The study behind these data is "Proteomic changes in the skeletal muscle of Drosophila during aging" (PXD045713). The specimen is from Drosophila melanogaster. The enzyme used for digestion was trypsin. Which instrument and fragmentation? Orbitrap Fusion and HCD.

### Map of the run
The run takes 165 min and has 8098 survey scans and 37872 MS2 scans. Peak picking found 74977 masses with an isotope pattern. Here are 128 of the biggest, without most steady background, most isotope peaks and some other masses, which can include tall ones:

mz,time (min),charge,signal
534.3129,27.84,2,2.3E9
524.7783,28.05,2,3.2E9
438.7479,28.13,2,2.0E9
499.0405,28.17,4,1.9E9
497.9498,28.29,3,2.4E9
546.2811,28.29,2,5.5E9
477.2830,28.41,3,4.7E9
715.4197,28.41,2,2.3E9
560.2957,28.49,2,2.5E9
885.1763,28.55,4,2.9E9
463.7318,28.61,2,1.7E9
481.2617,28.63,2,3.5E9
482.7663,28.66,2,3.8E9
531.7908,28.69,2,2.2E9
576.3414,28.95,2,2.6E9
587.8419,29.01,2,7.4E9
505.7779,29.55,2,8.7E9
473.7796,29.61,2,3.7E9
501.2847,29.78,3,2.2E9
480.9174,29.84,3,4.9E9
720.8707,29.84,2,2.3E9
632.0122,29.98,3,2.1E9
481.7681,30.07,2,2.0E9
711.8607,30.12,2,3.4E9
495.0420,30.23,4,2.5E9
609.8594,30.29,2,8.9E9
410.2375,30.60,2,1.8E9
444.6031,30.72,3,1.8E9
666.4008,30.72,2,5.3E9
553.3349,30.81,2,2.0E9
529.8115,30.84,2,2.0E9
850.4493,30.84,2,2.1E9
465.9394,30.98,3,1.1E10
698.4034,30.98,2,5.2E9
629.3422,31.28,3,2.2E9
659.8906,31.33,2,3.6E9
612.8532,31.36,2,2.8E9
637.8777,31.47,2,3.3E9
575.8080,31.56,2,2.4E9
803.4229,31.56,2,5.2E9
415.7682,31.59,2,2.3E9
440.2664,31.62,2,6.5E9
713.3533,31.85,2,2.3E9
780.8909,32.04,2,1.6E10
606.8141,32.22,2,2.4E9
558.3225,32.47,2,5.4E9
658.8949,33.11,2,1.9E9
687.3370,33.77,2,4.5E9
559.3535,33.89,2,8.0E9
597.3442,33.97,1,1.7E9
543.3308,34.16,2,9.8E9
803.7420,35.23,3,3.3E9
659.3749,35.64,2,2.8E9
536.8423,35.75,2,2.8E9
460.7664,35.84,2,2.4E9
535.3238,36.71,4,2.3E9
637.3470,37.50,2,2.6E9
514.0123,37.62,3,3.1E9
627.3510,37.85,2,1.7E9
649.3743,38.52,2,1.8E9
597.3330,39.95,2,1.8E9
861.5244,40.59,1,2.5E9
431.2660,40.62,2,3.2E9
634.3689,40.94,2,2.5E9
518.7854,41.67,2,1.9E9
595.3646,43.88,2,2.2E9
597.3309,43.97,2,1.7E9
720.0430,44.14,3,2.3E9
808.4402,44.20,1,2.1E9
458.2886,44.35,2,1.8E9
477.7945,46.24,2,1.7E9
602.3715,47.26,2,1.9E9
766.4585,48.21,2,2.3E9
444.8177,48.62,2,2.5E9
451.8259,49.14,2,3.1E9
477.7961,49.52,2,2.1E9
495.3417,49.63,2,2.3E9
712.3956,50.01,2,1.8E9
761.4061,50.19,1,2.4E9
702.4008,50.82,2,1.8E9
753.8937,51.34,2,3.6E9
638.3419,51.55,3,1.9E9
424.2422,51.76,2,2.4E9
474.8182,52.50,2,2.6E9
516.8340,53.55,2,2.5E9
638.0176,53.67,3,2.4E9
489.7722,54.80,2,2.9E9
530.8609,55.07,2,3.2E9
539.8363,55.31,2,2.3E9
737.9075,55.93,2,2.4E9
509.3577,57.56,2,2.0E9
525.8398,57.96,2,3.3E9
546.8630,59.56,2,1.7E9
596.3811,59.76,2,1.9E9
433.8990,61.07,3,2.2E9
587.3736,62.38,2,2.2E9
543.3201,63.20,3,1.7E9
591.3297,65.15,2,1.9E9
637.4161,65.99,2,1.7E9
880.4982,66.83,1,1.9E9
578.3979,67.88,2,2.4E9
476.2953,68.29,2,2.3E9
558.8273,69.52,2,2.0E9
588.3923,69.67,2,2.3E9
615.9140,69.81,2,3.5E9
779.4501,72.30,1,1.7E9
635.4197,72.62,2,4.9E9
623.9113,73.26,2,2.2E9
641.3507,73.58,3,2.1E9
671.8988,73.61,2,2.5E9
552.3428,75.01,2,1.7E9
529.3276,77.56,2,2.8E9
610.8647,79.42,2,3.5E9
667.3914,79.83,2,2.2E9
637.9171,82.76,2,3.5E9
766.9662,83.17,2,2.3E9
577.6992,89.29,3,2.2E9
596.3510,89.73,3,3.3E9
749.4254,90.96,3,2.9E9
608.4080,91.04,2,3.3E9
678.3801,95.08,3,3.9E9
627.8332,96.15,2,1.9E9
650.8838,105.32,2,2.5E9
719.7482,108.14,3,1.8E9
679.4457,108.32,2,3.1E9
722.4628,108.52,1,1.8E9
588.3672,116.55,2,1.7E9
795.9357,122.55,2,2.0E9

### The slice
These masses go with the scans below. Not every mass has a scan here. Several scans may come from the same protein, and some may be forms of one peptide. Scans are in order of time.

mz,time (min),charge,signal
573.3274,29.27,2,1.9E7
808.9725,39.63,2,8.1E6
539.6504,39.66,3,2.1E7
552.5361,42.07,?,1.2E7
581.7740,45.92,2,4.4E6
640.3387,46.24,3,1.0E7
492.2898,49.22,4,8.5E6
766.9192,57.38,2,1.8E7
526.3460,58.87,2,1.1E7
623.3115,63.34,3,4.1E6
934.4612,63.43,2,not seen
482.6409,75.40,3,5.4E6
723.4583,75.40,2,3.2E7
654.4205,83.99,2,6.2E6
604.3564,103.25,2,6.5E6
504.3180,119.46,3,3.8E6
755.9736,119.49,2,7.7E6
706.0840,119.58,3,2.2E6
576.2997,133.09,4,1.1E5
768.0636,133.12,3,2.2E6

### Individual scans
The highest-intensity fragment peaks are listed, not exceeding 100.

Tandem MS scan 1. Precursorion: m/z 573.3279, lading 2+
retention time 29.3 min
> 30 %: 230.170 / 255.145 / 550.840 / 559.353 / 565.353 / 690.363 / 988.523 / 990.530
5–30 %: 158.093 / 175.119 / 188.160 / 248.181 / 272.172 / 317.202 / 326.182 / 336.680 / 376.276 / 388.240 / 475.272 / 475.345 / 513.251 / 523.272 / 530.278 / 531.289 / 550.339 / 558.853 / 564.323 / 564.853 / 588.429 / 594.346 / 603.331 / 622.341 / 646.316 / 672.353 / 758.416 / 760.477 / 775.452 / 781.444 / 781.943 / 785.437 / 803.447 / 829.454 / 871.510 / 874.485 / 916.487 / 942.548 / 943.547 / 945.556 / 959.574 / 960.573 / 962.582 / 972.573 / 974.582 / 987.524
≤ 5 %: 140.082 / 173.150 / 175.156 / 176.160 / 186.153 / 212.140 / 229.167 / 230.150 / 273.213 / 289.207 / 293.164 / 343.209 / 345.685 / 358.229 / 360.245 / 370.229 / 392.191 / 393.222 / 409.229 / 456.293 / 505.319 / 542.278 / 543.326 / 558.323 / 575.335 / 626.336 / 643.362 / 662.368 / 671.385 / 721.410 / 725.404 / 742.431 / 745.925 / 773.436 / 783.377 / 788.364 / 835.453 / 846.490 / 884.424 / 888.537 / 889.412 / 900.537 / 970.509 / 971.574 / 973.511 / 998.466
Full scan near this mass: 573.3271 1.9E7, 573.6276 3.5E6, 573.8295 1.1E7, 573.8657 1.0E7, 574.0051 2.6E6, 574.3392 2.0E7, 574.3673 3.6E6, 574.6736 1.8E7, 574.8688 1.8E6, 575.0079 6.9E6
Likeliest peptide: (+229.16)-SASQSLAPR, 0.99
Labelled peaks: y1 at 175.119; y2 at 272.172; y3 at 343.209; y4 at 456.293; y5 at 543.326; y6 at 671.385; y7 at 758.416; y8 at 829.454; b1 at 317.202; b2 at 388.240; b3 at 475.272; b4 at 603.331; b5 at 690.363; b6 at 803.447; b7 at 874.485; y1-NH3 at 158.093; y2-NH3 at 255.145; y3-NH3 at 326.182; b2-H2O at 370.229; b5-H2O at 672.353; b6-H2O at 785.437; a1 at 289.207; a2 at 360.245; a4 at 575.335; a5 at 662.368; a6 at 775.452; a7 at 846.490; parent-H2O(2+) at 564.323; whole tag at 230.170

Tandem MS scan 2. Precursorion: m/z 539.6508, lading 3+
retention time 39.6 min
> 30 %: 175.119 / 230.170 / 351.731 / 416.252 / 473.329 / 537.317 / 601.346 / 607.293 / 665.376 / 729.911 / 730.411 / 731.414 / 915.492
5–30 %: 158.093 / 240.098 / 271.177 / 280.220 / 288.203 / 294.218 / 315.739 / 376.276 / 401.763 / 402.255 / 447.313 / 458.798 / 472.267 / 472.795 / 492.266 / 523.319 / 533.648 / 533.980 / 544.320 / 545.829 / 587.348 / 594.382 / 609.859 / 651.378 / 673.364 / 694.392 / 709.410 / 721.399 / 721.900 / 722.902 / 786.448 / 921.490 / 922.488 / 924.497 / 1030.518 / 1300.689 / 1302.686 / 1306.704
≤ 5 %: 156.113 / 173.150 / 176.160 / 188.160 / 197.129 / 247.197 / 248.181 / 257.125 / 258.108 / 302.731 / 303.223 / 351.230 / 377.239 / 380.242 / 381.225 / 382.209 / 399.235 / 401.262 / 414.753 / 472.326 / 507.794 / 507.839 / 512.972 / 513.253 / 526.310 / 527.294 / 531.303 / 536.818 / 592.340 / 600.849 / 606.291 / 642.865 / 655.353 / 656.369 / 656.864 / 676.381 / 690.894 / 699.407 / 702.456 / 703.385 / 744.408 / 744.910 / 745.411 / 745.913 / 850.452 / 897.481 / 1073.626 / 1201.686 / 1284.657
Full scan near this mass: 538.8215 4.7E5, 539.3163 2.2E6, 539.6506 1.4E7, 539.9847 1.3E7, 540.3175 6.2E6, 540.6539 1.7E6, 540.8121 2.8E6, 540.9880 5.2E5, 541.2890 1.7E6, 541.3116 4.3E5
Likeliest peptide: (+229.16)-K(+229.16)DELEQQLR, 0.99
Labelled peaks: y1 at 175.119; y2 at 288.203; y4 at 544.320; y5 at 673.364; y6 at 786.448; y7 at 915.492; y8 at 1030.518; b1(2+) at 294.218; b2 at 702.456; b2(2+) at 351.731; b3(2+) at 416.252; b4(2+) at 472.795; b5 at 1073.626; b5(2+) at 537.317; b6 at 1201.686; b6(2+) at 601.346; b7(2+) at 665.376; y1-NH3 at 158.093; y2-NH3 at 271.177; y3-NH3 at 399.235; y4-H2O at 526.310; y4-NH3 at 527.294; y5-H2O at 655.353; y7-H2O at 897.481; b6-H2O(2+) at 592.340; b7-H2O(2+) at 656.369; b7-NH3(2+) at 656.864; parent-H2O(3+) at 533.648; parent-NH3(3+) at 533.980; whole tag at 230.170

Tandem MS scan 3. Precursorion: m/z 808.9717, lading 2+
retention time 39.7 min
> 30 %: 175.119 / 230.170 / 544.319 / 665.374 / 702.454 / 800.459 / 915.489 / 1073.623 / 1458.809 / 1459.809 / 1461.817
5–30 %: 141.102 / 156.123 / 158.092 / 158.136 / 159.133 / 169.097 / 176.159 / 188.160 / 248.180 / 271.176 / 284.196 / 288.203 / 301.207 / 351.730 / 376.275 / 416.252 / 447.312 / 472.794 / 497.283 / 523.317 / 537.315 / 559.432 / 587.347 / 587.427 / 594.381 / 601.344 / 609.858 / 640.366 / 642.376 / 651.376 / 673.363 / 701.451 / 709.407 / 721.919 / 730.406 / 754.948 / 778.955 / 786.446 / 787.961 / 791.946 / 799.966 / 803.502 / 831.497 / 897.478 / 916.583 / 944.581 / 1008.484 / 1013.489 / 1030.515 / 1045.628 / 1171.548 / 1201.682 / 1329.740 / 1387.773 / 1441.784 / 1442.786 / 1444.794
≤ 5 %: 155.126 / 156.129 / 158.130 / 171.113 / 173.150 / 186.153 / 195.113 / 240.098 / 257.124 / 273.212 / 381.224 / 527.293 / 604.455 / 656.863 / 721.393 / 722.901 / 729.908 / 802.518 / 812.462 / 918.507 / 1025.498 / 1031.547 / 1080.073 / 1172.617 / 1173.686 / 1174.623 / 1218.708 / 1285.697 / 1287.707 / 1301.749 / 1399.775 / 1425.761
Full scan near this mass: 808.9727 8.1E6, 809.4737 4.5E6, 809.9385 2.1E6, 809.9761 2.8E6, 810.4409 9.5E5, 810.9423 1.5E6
The same neutral mass as scan 2, in a different charge state and at about the same time. Recurring here: that scan's b7(2+), y1, y2, y4, y5, y6, y7 and y8.
Likeliest peptide: (+229.16)-K(+229.16)DELEQQLR, 0.99
Labelled peaks: y1 at 175.119; y2 at 288.203; y4 at 544.319; y5 at 673.363; y6 at 786.446; y7 at 915.489; y8 at 1030.515; b1 at 587.427; b2 at 702.454; b3 at 831.497; b4 at 944.581; b4(2+) at 472.794; b5 at 1073.623; b5(2+) at 537.315; b6 at 1201.682; b6(2+) at 601.344; b7 at 1329.740; b7(2+) at 665.374; b8(2+) at 721.919; y1-NH3 at 158.092; y2-NH3 at 271.176; y4-NH3 at 527.293; y7-H2O at 897.478; y8-NH3 at 1013.489; b7-NH3(2+) at 656.863; a1 at 559.432; a3 at 803.502; a4 at 916.583; a5 at 1045.628; a6 at 1173.686; a7 at 1301.749; parent-H2O(2+) at 799.966; parent-NH3(2+) at 800.459; QQ internal at 257.124; whole tag at 230.170

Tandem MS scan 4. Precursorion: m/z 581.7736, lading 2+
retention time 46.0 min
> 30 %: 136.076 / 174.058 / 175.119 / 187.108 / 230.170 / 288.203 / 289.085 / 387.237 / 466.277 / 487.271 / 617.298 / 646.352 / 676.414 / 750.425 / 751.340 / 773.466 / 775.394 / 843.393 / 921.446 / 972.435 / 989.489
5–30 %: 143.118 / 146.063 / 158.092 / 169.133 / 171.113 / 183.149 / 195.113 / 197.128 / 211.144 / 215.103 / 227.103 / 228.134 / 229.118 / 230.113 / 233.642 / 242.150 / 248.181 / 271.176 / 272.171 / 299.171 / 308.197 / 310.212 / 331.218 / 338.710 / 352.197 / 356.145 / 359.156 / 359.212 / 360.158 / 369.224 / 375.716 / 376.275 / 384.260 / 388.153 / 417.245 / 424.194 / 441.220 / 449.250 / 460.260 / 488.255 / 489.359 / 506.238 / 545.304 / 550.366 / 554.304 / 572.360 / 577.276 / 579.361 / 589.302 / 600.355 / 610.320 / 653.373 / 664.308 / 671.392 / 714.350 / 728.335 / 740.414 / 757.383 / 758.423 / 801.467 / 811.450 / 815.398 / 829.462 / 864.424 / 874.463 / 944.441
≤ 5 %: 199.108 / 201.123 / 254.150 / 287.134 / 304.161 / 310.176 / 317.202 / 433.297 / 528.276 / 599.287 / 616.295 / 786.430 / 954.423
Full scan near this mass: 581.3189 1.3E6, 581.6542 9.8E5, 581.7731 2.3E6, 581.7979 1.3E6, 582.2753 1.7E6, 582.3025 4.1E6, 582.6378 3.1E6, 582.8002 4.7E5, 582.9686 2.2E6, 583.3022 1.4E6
Likeliest peptide: (+42.01)-MDVETQEIR, 0.99
Labelled peaks: y1 at 175.119; y2 at 288.203; y3 at 417.245; y4 at 545.304; y5 at 646.352; y6 at 775.394; y7 at 874.463; y8 at 989.489; b1 at 174.058; b2 at 289.085; b3 at 388.153; y1-NH3 at 158.092; y2-NH3 at 271.176; y4-NH3 at 528.276; y6-H2O at 757.383; a1 at 146.063; a3 at 360.158; ETQ internal at 359.156
Apparently also in the isolation window: (+229.16)-EEEPEEPPLPPPR/3 at m/z 582.30, with y2 at 272.171; y3 at 369.224; y4 at 466.277; b2 at 488.255; y5 at 579.361; b3 at 617.298; y6 at 676.414; b4 at 714.350; y7 at 773.466; b5 at 843.393; b6 at 972.435

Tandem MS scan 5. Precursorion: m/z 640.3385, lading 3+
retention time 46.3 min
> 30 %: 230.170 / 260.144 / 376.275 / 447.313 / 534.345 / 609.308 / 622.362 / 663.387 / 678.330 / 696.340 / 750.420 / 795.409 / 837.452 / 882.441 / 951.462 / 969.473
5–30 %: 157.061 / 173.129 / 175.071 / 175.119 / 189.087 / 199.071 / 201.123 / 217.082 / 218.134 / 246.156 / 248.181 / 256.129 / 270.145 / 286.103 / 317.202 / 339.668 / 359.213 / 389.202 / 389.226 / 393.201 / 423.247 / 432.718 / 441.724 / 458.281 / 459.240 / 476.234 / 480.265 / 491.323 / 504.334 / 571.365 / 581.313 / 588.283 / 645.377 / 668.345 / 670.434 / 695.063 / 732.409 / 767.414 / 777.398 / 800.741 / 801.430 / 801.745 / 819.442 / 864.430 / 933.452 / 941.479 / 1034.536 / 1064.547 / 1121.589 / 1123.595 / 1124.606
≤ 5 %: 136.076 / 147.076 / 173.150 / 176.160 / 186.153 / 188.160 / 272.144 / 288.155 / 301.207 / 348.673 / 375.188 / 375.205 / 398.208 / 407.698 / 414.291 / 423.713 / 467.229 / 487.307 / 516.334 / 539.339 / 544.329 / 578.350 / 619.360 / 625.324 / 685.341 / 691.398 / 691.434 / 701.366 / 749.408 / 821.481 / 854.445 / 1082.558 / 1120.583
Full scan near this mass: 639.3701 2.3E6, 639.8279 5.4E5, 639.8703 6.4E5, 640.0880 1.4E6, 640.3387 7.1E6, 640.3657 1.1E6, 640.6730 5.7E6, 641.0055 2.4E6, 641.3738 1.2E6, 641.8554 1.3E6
Likeliest peptide: (+229.16)-SYESVSSLSSESAK(+229.16), 0.99
Labelled peaks: y1 at 376.275; y2 at 447.313; y3 at 534.345; y4 at 663.387; y5 at 750.420; y6 at 837.452; y9 at 1124.606; b1 at 317.202; b2 at 480.265; b3 at 609.308; b4 at 696.340; b5 at 795.409; b6 at 882.441; b7 at 969.473; b8 at 1082.558; y3-H2O at 516.334; y4-H2O at 645.377; y5-H2O at 732.409; y6-H2O at 819.442; b4-H2O at 678.330; b5-H2O at 777.398; b6-H2O at 864.430; b7-H2O at 951.462; b8-H2O at 1064.547; a3 at 581.313; a4 at 668.345; a5 at 767.414; a6 at 854.445; a7 at 941.479; SS-CO internal at 147.076; SS-H2O internal at 157.061; SL-CO internal at 173.129; SS internal at 175.071; ES-CO internal at 189.087; ES-H2O internal at 199.071; SL internal at 201.123; ES internal at 217.082; SSL-H2O internal at 270.145; SSL internal at 288.155; SSLS internal at 375.188; Y immonium at 136.076; whole tag at 230.170

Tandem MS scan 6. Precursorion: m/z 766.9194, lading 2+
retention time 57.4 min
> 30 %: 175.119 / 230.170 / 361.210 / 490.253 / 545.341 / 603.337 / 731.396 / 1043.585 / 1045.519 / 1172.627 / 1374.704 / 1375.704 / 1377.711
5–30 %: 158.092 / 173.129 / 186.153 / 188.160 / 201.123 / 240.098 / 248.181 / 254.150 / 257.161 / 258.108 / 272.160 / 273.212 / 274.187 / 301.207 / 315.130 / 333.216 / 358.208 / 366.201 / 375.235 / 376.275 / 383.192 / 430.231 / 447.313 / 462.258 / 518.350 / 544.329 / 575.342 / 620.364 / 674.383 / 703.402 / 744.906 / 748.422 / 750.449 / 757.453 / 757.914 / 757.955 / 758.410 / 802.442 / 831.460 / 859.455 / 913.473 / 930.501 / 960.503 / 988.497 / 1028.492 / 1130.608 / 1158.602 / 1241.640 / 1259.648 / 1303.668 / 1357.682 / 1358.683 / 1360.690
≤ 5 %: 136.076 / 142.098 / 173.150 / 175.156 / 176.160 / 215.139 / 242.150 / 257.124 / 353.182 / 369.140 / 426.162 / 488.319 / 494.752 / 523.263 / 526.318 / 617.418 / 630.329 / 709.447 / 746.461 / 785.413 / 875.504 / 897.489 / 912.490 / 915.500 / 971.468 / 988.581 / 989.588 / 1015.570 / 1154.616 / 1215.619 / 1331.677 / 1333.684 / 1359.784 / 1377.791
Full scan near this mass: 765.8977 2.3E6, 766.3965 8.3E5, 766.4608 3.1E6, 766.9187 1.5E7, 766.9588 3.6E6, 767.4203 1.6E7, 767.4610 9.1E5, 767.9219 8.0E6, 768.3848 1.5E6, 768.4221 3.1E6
Likeliest peptide: (+229.16)-MELQQEGLTVR, 0.99
Labelled peaks: y1 at 175.119; y2 at 274.187; y3 at 375.235; y4 at 488.319; y5 at 545.341; y6 at 674.383; y7 at 802.442; y8 at 930.501; y9 at 1043.585; y10 at 1172.627; b1 at 361.210; b2 at 490.253; b3 at 603.337; b4 at 731.396; b5 at 859.455; b6 at 988.497; b7 at 1045.519; b8 at 1158.602; b9 at 1259.648; y1-NH3 at 158.092; y2-NH3 at 257.161; y3-NH3 at 358.208; y7-NH3 at 785.413; y8-H2O at 912.490; y8-NH3 at 913.473; y10-H2O at 1154.616; b6-NH3 at 971.468; b7-NH3 at 1028.492; b9-H2O at 1241.640; a1 at 333.216; a2 at 462.258; a3 at 575.342; a4 at 703.402; a5 at 831.460; a6 at 960.503; a8 at 1130.608; parent-H2O(2+) at 757.914; parent-NH3(2+) at 758.410; TV-CO internal at 173.129; TV internal at 201.123; LT internal at 215.139; QE-H2O internal at 240.098; LQ internal at 242.150; GLT-H2O internal at 254.150; QQ internal at 257.124; QE internal at 258.108; GLT internal at 272.160; QEG internal at 315.130; whole tag at 230.170

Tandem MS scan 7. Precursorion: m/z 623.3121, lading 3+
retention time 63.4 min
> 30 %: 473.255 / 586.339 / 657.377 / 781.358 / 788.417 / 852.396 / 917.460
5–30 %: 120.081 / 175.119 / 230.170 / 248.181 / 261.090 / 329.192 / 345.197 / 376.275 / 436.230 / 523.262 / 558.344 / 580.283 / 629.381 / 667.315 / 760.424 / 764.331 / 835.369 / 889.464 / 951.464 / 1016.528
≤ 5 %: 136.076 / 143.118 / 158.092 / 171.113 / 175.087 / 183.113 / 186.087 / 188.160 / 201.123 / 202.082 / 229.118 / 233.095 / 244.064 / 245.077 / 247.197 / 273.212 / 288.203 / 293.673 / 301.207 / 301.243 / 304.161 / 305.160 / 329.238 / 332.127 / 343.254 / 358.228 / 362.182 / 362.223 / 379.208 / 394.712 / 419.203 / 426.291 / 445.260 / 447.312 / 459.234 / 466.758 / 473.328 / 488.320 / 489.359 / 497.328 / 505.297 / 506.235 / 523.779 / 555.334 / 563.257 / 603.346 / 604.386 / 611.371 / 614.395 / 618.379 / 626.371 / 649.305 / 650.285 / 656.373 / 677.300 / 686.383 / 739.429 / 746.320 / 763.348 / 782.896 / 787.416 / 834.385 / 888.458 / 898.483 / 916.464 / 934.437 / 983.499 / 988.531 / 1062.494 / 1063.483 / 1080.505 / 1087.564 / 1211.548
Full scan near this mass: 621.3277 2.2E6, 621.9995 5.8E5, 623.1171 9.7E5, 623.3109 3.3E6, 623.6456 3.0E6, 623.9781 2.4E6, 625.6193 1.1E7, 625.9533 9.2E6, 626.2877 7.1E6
Likeliest peptide: (+229.16)-DQLAMEVANSGSGGFR, 0.99
Labelled peaks: y1 at 175.119; y3 at 379.208; y4 at 436.230; y5 at 523.262; y6 at 580.283; y7 at 667.315; y8 at 781.358; y9 at 852.396; y10 at 951.464; y11 at 1080.505; y12 at 1211.548; b1 at 345.197; b2 at 473.255; b3 at 586.339; b4 at 657.377; b5 at 788.417; b6 at 917.460; b7 at 1016.528; b8 at 1087.564; y1-NH3 at 158.092; y2-NH3 at 305.160; y3-NH3 at 362.182; y4-NH3 at 419.203; y5-NH3 at 506.235; y6-NH3 at 563.257; y7-H2O at 649.305; y7-NH3 at 650.285; y8-H2O at 763.348; y8-NH3 at 764.331; y9-H2O at 834.385; y9-NH3 at 835.369; y10-NH3 at 934.437; y11-H2O at 1062.494; y11-NH3 at 1063.483; a2 at 445.260; a3 at 558.344; a4 at 629.381; a5 at 760.424; a6 at 889.464; a7 at 988.531; VA-CO internal at 143.118; VA internal at 171.113; AN internal at 186.087; EV-CO internal at 201.123; NS internal at 202.082; EV internal at 229.118; ME-CO internal at 233.095; ME internal at 261.090; AME internal at 332.127; F immonium at 120.081; whole tag at 230.170

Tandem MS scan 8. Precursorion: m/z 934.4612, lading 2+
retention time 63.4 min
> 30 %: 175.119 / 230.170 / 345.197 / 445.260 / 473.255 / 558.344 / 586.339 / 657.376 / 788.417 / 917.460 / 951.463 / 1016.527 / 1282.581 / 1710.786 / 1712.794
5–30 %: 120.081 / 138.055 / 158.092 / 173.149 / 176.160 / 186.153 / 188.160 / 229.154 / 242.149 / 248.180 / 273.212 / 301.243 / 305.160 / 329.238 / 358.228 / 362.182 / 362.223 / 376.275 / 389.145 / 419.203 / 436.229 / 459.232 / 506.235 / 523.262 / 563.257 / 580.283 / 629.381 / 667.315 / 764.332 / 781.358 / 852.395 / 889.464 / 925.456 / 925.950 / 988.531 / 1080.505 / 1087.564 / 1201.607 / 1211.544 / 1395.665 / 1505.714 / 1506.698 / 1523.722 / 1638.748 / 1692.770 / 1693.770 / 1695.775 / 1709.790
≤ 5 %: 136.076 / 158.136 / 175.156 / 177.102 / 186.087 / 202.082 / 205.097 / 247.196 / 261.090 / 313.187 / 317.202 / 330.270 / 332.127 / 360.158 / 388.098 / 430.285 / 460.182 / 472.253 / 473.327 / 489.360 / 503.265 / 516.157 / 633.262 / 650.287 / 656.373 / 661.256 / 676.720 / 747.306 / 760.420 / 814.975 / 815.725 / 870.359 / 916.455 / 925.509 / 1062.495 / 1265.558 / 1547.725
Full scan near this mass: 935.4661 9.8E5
Same neutral mass as scan 7, in a different charge state and at about the same time. Shared peaks include that scan's y5, y6, y7, y8, y9, y10, y11 and y12.
Likeliest peptide: (+229.16)-DQLAMEVANSGSGGFR, 0.99
Labelled peaks: y1 at 175.119; y4 at 436.229; y5 at 523.262; y6 at 580.283; y7 at 667.315; y8 at 781.358; y9 at 852.395; y10 at 951.463; y11 at 1080.505; y12 at 1211.544; y13 at 1282.581; y14 at 1395.665; y15 at 1523.722; b1 at 345.197; b2 at 473.255; b3 at 586.339; b4 at 657.376; b5 at 788.417; b6 at 917.460; b7 at 1016.527; b8 at 1087.564; b9 at 1201.607; y1-NH3 at 158.092; y2-NH3 at 305.160; y3-NH3 at 362.182; y4-NH3 at 419.203; y5-NH3 at 506.235; y6-NH3 at 563.257; y7-NH3 at 650.287; y8-NH3 at 764.332; y11-H2O at 1062.495; y13-NH3 at 1265.558; y15-H2O at 1505.714; y15-NH3 at 1506.698; a1 at 317.202; a2 at 445.260; a3 at 558.344; a4 at 629.381; a5 at 760.420; a6 at 889.464; a7 at 988.531; parent-H2O(2+) at 925.456; parent-NH3(2+) at 925.950; GF-CO internal at 177.102; AN internal at 186.087; NS internal at 202.082; GF internal at 205.097; QL internal at 242.149; ME internal at 261.090; QLA internal at 313.187; AME internal at 332.127; MEV internal at 360.158; F immonium at 120.081; whole tag at 230.170

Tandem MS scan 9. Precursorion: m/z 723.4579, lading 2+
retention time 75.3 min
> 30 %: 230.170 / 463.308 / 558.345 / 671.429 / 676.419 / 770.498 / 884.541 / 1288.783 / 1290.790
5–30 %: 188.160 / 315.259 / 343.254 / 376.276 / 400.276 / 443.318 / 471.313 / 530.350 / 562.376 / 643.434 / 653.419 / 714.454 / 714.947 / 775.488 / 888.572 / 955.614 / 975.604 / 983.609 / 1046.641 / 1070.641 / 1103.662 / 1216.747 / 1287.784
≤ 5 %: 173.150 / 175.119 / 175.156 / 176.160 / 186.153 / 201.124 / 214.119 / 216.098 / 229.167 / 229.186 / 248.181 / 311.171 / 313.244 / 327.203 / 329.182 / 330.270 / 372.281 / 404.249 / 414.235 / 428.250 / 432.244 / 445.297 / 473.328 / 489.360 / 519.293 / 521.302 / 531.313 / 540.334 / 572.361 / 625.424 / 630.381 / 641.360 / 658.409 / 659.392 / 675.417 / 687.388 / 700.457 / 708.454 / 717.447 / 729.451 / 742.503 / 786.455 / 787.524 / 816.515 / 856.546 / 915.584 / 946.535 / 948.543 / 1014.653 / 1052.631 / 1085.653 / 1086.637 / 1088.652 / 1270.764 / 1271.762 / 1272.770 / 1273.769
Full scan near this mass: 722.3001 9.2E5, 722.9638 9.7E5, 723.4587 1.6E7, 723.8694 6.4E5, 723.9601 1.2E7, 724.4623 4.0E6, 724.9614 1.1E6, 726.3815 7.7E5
Likeliest peptide: (+229.16)-LGASLVNVSK(+229.16), 0.99
Labelled peaks: y1 at 376.276; y2 at 463.308; y3 at 562.376; y4 at 676.419; y5 at 775.488; y6 at 888.572; y7 at 975.604; y8 at 1046.641; y9 at 1103.662; b1 at 343.254; b2 at 400.276; b3 at 471.313; b4 at 558.345; b5 at 671.429; b6 at 770.498; b7 at 884.541; b8 at 983.609; b9 at 1070.641; y2-H2O at 445.297; y4-H2O at 658.409; y4-NH3 at 659.392; y9-H2O at 1085.653; y9-NH3 at 1086.637; b4-H2O at 540.334; b5-H2O at 653.419; b9-H2O at 1052.631; a1 at 315.259; a2 at 372.281; a3 at 443.318; a4 at 530.350; a5 at 643.434; a6 at 742.503; a7 at 856.546; a8 at 955.614; parent-H2O(2+) at 714.454; parent-NH3(2+) at 714.947; SL internal at 201.124; VN internal at 214.119; GAS internal at 216.098; LVN internal at 327.203; GASL internal at 329.182; SLVN internal at 414.235; whole tag at 230.170

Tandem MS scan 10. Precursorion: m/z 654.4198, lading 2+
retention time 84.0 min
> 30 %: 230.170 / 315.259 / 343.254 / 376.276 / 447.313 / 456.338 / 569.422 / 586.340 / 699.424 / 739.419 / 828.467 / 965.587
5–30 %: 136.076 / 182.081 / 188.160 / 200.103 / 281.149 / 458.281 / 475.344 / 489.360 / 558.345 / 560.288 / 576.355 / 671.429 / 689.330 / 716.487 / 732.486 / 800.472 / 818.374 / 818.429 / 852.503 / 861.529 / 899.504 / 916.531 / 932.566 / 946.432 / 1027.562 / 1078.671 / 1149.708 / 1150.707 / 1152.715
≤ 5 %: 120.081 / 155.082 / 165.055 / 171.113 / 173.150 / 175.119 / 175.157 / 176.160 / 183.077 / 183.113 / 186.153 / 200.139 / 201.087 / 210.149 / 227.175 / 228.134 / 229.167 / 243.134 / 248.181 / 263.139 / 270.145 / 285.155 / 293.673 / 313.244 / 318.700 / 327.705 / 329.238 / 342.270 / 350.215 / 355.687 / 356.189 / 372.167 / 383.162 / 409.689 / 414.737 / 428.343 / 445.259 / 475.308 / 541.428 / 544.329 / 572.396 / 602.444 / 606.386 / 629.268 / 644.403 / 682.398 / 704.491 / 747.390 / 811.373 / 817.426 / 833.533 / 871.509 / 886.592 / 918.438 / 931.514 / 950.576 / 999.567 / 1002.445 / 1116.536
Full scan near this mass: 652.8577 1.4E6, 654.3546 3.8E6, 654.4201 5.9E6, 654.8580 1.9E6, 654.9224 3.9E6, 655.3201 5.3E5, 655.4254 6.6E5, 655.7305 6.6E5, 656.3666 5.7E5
Likeliest peptide: (+229.16)-ILLYEAK(+229.16), 0.99
Labelled peaks: y1 at 376.276; y2 at 447.313; y3 at 576.355; y4 at 739.419; y5 at 852.503; y6 at 965.587; b1 at 343.254; b2 at 456.338; b3 at 569.422; b4 at 732.486; b5 at 861.529; b6 at 932.566; y3-H2O at 558.345; a1 at 315.259; a2 at 428.343; a3 at 541.428; a4 at 704.491; a5 at 833.533; EA-H2O internal at 183.077; EA internal at 201.087; LL internal at 227.175; Y immonium at 136.076; whole tag at 230.170

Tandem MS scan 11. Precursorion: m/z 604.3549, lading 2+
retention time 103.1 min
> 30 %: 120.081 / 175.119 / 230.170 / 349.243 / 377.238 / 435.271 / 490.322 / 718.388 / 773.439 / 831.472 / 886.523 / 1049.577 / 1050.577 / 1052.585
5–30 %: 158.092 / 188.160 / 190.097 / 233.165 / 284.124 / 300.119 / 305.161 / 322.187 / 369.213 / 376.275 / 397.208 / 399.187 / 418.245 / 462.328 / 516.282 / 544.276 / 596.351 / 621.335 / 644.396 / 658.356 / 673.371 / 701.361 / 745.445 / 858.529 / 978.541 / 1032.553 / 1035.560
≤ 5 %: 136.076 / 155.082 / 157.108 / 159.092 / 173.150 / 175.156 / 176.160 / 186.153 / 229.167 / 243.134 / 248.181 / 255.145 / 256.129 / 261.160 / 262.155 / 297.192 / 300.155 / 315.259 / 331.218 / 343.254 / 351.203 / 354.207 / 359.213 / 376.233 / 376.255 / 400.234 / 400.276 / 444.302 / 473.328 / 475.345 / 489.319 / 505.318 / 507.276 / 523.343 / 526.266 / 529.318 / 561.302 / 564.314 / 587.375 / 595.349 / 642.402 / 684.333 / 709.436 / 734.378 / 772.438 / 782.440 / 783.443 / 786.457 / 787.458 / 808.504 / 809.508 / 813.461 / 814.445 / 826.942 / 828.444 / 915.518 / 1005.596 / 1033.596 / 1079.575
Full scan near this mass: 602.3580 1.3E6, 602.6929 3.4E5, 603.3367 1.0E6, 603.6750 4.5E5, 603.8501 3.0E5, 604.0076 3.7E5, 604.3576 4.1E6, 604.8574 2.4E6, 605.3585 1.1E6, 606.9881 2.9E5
Likeliest peptide: (+229.16)-FIPGELFR, 0.99
Labelled peaks: y1 at 175.119; y2 at 322.187; y3 at 435.271; y4 at 564.314; y5 at 621.335; y6 at 718.388; y7 at 831.472; b1 at 377.238; b2 at 490.322; b3 at 587.375; b4 at 644.396; b5 at 773.439; b6 at 886.523; b7 at 1033.596; y1-H2O at 157.108; y1-NH3 at 158.092; y2-NH3 at 305.161; y3-NH3 at 418.245; y6-NH3 at 701.361; y7-H2O at 813.461; y7-NH3 at 814.445; a1 at 349.243; a2 at 462.328; a5 at 745.445; a6 at 858.529; a7 at 1005.596; parent-H2O(2+) at 595.349; PG internal at 155.082; LF-CO internal at 233.165; EL internal at 243.134; LF internal at 261.160; PGE internal at 284.124; GEL internal at 300.155; IPGE internal at 397.208; PGELF internal at 544.276; F immonium at 120.081; whole tag at 230.170

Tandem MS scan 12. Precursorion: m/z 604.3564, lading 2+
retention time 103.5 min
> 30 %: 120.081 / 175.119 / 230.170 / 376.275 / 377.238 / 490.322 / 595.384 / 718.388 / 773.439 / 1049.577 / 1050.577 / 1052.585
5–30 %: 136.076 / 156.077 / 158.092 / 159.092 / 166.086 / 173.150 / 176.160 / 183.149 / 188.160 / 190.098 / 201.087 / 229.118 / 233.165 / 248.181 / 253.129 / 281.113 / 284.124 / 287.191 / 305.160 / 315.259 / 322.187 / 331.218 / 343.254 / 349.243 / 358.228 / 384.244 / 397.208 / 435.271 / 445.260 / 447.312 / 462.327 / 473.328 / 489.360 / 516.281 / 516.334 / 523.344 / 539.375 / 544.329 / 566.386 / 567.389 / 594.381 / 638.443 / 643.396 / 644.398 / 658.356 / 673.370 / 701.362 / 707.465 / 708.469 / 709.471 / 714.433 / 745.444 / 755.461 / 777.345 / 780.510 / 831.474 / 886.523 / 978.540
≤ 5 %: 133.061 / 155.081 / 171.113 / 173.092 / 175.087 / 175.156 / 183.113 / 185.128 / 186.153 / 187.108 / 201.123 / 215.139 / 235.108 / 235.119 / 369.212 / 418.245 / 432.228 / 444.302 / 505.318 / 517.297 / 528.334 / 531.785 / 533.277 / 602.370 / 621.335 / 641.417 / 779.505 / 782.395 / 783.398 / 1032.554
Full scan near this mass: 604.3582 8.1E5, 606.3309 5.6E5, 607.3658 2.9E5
The same precursor as scan 11 and at about the same time. Recurring here: that scan's b5, b6, y1, y2, y3, y5, y6 and y7.
Likeliest peptide: (+229.16)-FIPGELFR, 0.99
Labelled peaks: y1 at 175.119; y2 at 322.187; y3 at 435.271; y5 at 621.335; y6 at 718.388; y7 at 831.474; b1 at 377.238; b2 at 490.322; b4 at 644.398; b5 at 773.439; b6 at 886.523; y1-NH3 at 158.092; y2-NH3 at 305.160; y3-NH3 at 418.245; y6-NH3 at 701.362; a1 at 349.243; a2 at 462.327; a5 at 745.444; PGE internal at 284.124; IPGE internal at 397.208; F immonium at 120.081; whole tag at 230.170

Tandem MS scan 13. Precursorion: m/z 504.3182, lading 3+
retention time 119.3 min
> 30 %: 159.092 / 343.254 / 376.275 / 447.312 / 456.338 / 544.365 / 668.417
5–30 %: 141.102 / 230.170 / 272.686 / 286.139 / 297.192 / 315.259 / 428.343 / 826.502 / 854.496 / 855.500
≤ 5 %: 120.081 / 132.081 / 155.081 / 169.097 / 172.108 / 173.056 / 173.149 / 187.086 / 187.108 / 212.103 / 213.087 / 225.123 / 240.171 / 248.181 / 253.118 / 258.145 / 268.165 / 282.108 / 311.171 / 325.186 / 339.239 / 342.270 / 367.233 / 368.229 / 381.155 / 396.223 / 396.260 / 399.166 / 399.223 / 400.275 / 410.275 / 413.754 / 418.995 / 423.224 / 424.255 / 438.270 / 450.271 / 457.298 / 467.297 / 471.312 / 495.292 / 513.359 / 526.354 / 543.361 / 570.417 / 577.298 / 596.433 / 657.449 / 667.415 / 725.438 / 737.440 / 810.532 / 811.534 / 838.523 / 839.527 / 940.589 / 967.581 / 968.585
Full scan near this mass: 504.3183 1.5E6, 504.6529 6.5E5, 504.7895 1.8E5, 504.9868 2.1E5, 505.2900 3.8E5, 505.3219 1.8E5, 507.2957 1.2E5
Likeliest peptide: (+229.16)-IIPDWLPAK(+229.16), 0.99
Labelled peaks: y1 at 376.275; y2 at 447.312; y3 at 544.365; y3(2+) at 272.686; y4 at 657.449; b1 at 343.254; b2 at 456.338; b4 at 668.417; b5 at 854.496; b6 at 967.581; y3-H2O at 526.354; y5-NH3 at 826.502; y5-NH3(2+) at 413.754; a1 at 315.259; a2 at 428.343; PA-CO internal at 141.102; PA internal at 169.097; PD internal at 213.087; PDW internal at 399.166; W immonium at 159.092; whole tag at 230.170

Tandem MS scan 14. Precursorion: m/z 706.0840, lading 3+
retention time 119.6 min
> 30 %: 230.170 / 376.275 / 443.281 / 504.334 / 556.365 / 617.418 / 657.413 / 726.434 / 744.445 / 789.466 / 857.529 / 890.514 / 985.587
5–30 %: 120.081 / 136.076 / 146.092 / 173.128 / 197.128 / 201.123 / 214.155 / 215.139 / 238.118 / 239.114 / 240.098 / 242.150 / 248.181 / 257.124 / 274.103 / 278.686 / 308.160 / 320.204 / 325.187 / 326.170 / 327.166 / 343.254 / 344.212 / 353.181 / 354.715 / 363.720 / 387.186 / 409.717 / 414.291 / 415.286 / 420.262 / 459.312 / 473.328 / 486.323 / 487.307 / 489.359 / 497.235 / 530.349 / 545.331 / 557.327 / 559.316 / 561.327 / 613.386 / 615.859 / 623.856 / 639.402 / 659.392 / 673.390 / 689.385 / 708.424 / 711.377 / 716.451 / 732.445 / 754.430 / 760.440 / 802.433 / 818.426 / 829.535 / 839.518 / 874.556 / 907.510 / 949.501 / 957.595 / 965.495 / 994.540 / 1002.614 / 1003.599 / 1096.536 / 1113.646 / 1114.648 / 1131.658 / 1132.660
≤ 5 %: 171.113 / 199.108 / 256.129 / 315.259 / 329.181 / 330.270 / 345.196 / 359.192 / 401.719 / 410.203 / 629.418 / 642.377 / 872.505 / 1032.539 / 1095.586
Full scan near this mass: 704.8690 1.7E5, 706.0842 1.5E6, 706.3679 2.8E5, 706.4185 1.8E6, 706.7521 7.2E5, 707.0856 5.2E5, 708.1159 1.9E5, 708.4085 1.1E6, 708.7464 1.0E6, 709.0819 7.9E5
Likeliest peptide: (+229.16)-NVLTSLQQITGDIQK(+229.16), 0.99
Labelled peaks: y1 at 376.275; y2 at 504.334; y3 at 617.418; y4 at 732.445; y5 at 789.466; y6 at 890.514; y7 at 1003.599; y8 at 1131.658; b1 at 344.212; b2 at 443.281; b3 at 556.365; b4 at 657.413; b5 at 744.445; b6 at 857.529; b7 at 985.587; b8 at 1113.646; y2-H2O at 486.323; y2-NH3 at 487.307; y6-H2O at 872.505; y8-H2O(2+) at 557.327; b4-H2O at 639.402; b5-H2O at 726.434; b6-H2O at 839.518; a2 at 415.286; a4 at 629.418; a5 at 716.451; a6 at 829.535; a7 at 957.595; SL-CO internal at 173.128; LT-H2O internal at 197.128; SL internal at 201.123; LQ-CO internal at 214.155; LT internal at 215.139; LQ internal at 242.150; QQ internal at 257.124; TGD internal at 274.103; SLQ internal at 329.181; ITGD internal at 387.186; whole tag at 230.170; b8 isotope at 1114.648; y8 isotope at 1132.660

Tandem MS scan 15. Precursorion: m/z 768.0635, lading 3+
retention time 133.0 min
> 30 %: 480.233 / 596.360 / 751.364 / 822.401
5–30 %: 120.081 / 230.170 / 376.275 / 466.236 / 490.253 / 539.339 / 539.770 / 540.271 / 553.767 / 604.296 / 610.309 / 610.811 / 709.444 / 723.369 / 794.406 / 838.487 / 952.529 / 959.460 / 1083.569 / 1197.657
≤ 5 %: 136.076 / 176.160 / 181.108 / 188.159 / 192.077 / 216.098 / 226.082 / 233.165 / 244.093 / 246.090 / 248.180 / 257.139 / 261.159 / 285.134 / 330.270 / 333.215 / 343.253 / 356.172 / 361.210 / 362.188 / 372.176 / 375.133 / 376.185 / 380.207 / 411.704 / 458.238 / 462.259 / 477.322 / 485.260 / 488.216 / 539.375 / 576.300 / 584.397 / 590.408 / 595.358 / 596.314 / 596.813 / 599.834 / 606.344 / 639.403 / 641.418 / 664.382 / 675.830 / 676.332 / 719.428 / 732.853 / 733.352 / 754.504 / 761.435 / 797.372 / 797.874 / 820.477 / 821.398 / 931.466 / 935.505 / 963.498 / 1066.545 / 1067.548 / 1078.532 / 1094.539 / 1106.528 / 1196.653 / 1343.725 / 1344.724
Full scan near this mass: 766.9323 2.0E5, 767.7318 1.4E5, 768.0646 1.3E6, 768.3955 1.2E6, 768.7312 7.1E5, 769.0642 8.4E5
Likeliest peptide: (+229.16)-MENFAHFIMNEIGYK(+229.16), 0.99
Labelled peaks: y1 at 376.275; y2 at 539.339; y3 at 596.360; y4 at 709.444; y5 at 838.487; y6 at 952.529; y7 at 1083.569; y8 at 1196.653; y9 at 1343.725; b1 at 361.210; b2 at 490.253; b3 at 604.296; b4 at 751.364; b5 at 822.401; b6 at 959.460; b6(2+) at 480.233; b7 at 1106.528; b7(2+) at 553.767; b8(2+) at 610.309; b9(2+) at 675.830; b10(2+) at 732.853; b11(2+) at 797.372; y5-H2O at 820.477; y6-NH3 at 935.505; y7-NH3 at 1066.545; b4-H2O at 733.352; a1 at 333.215; a2 at 462.259; a3 at 576.300; a4 at 723.369; a5 at 794.406; a6 at 931.466; a7 at 1078.532; EN-CO internal at 216.098; EN-H2O internal at 226.082; FI-CO internal at 233.165; EN internal at 244.093; MN internal at 246.090; HF-CO internal at 257.139; FI internal at 261.159; HF internal at 285.134; FAH internal at 356.172; MNE internal at 375.133; IMNE internal at 488.216; F immonium at 120.081; Y immonium at 136.076; whole tag at 230.170; b8(2+) isotope at 610.811; y7-NH3 isotope at 1067.548; y8 isotope at 1197.657; y9 isotope at 1344.724

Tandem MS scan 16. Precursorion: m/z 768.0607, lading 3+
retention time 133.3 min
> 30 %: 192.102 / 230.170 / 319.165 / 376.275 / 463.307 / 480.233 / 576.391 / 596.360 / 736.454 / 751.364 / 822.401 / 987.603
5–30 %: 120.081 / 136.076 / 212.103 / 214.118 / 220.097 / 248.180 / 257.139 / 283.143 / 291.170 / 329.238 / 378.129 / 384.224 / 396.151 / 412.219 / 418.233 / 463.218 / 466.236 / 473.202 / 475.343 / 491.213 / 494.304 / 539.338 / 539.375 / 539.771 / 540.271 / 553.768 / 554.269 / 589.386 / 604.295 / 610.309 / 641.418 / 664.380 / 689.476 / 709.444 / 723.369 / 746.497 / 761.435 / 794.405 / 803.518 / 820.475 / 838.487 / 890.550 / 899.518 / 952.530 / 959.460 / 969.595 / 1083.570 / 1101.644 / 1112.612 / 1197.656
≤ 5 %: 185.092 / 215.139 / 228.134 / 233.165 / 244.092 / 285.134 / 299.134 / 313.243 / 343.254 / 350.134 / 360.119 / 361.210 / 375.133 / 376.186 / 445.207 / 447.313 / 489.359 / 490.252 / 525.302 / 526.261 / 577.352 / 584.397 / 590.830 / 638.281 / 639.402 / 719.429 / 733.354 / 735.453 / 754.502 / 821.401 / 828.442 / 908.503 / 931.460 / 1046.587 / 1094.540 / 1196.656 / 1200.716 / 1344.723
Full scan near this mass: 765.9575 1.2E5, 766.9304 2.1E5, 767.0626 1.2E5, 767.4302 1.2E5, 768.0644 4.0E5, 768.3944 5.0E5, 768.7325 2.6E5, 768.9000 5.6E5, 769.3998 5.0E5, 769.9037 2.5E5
The same precursor as scan 15 and at about the same time. The peaks in common include scan 15's y1, y2, y3, y4, y5, y6, y7 and y8.
Likeliest peptide: (+229.16)-MENFAHFIMNEIGYK(+229.16), 0.99
Labelled peaks: y1 at 376.275; y2 at 539.338; y3 at 596.360; y4 at 709.444; y5 at 838.487; y6 at 952.530; y7 at 1083.570; y8 at 1196.656; b1 at 361.210; b2 at 490.252; b3 at 604.295; b4 at 751.364; b5 at 822.401; b6 at 959.460; b6(2+) at 480.233; b7(2+) at 553.768; b8(2+) at 610.309; y5-H2O at 820.475; b4-H2O at 733.354; a4 at 723.369; a5 at 794.405; a6 at 931.460; MNE internal at 375.133; EIGY internal at 463.218; F immonium at 120.081; Y immonium at 136.076; whole tag at 230.170; b7(2+) isotope at 554.269

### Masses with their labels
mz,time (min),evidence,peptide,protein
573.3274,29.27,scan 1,(+229.16)-SASQSLAPR,CG9951
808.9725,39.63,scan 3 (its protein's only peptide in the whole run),(+229.16)-K(+229.16)DELEQQLR,BicD (rests on one peptide)
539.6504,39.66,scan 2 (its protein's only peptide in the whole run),(+229.16)-K(+229.16)DELEQQLR,BicD (rests on one peptide)
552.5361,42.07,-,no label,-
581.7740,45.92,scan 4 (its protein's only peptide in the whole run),(+42.01)-MDVETQEIR,Patronin (rests on one peptide)
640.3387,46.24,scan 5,(+229.16)-SYESVSSLSSESAK(+229.16),RhoGAP1A
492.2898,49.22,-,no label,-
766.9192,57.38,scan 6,(+229.16)-MELQQEGLTVR,ldd
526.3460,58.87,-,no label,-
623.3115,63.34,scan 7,(+229.16)-DQLAMEVANSGSGGFR,a variant or close relative of RhoGAP1A
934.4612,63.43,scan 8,(+229.16)-DQLAMEVANSGSGGFR,a variant or close relative of RhoGAP1A
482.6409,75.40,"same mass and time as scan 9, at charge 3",(+229.16)-LGASLVNVSK(+229.16),ldd
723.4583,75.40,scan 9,(+229.16)-LGASLVNVSK(+229.16),ldd
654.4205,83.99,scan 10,(+229.16)-ILLYEAK(+229.16),RhoGAP1A
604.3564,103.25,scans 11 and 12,(+229.16)-FIPGELFR,RhoGAP1A
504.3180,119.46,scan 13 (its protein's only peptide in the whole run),(+229.16)-IIPDWLPAK(+229.16),mRpL45 (rests on one peptide)
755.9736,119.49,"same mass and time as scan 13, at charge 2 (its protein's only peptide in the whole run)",(+229.16)-IIPDWLPAK(+229.16),mRpL45 (rests on one peptide)
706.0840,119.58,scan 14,(+229.16)-NVLTSLQQITGDIQK(+229.16),CG9951
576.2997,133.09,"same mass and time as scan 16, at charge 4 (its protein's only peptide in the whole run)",(+229.16)-MENFAHFIMNEIGYK(+229.16),GH09623p (Q9VBA0) (rests on one peptide)
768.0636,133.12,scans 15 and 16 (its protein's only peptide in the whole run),(+229.16)-MENFAHFIMNEIGYK(+229.16),GH09623p (Q9VBA0) (rests on one peptide)

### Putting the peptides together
- Scans 1 and 14: 2 peptides of Coiled-coil domain-containing protein 22 homolog (CG9951, Q9VVB4). These scans cover residues 403-411 and 519-533 of its 555 residues.
- Scans 5, 7, 8, 10, 11 and 12: 4 peptides of Rho GTPase activating protein at 1A, isoform E (RhoGAP1A, X2JC00) or of its close relatives.
- Scans 6 and 9: 2 peptides of Lipid droplet defective, isoform E (ldd, X2JG15). These scans cover residues 790-800 and 856-865 of its 1998 residues.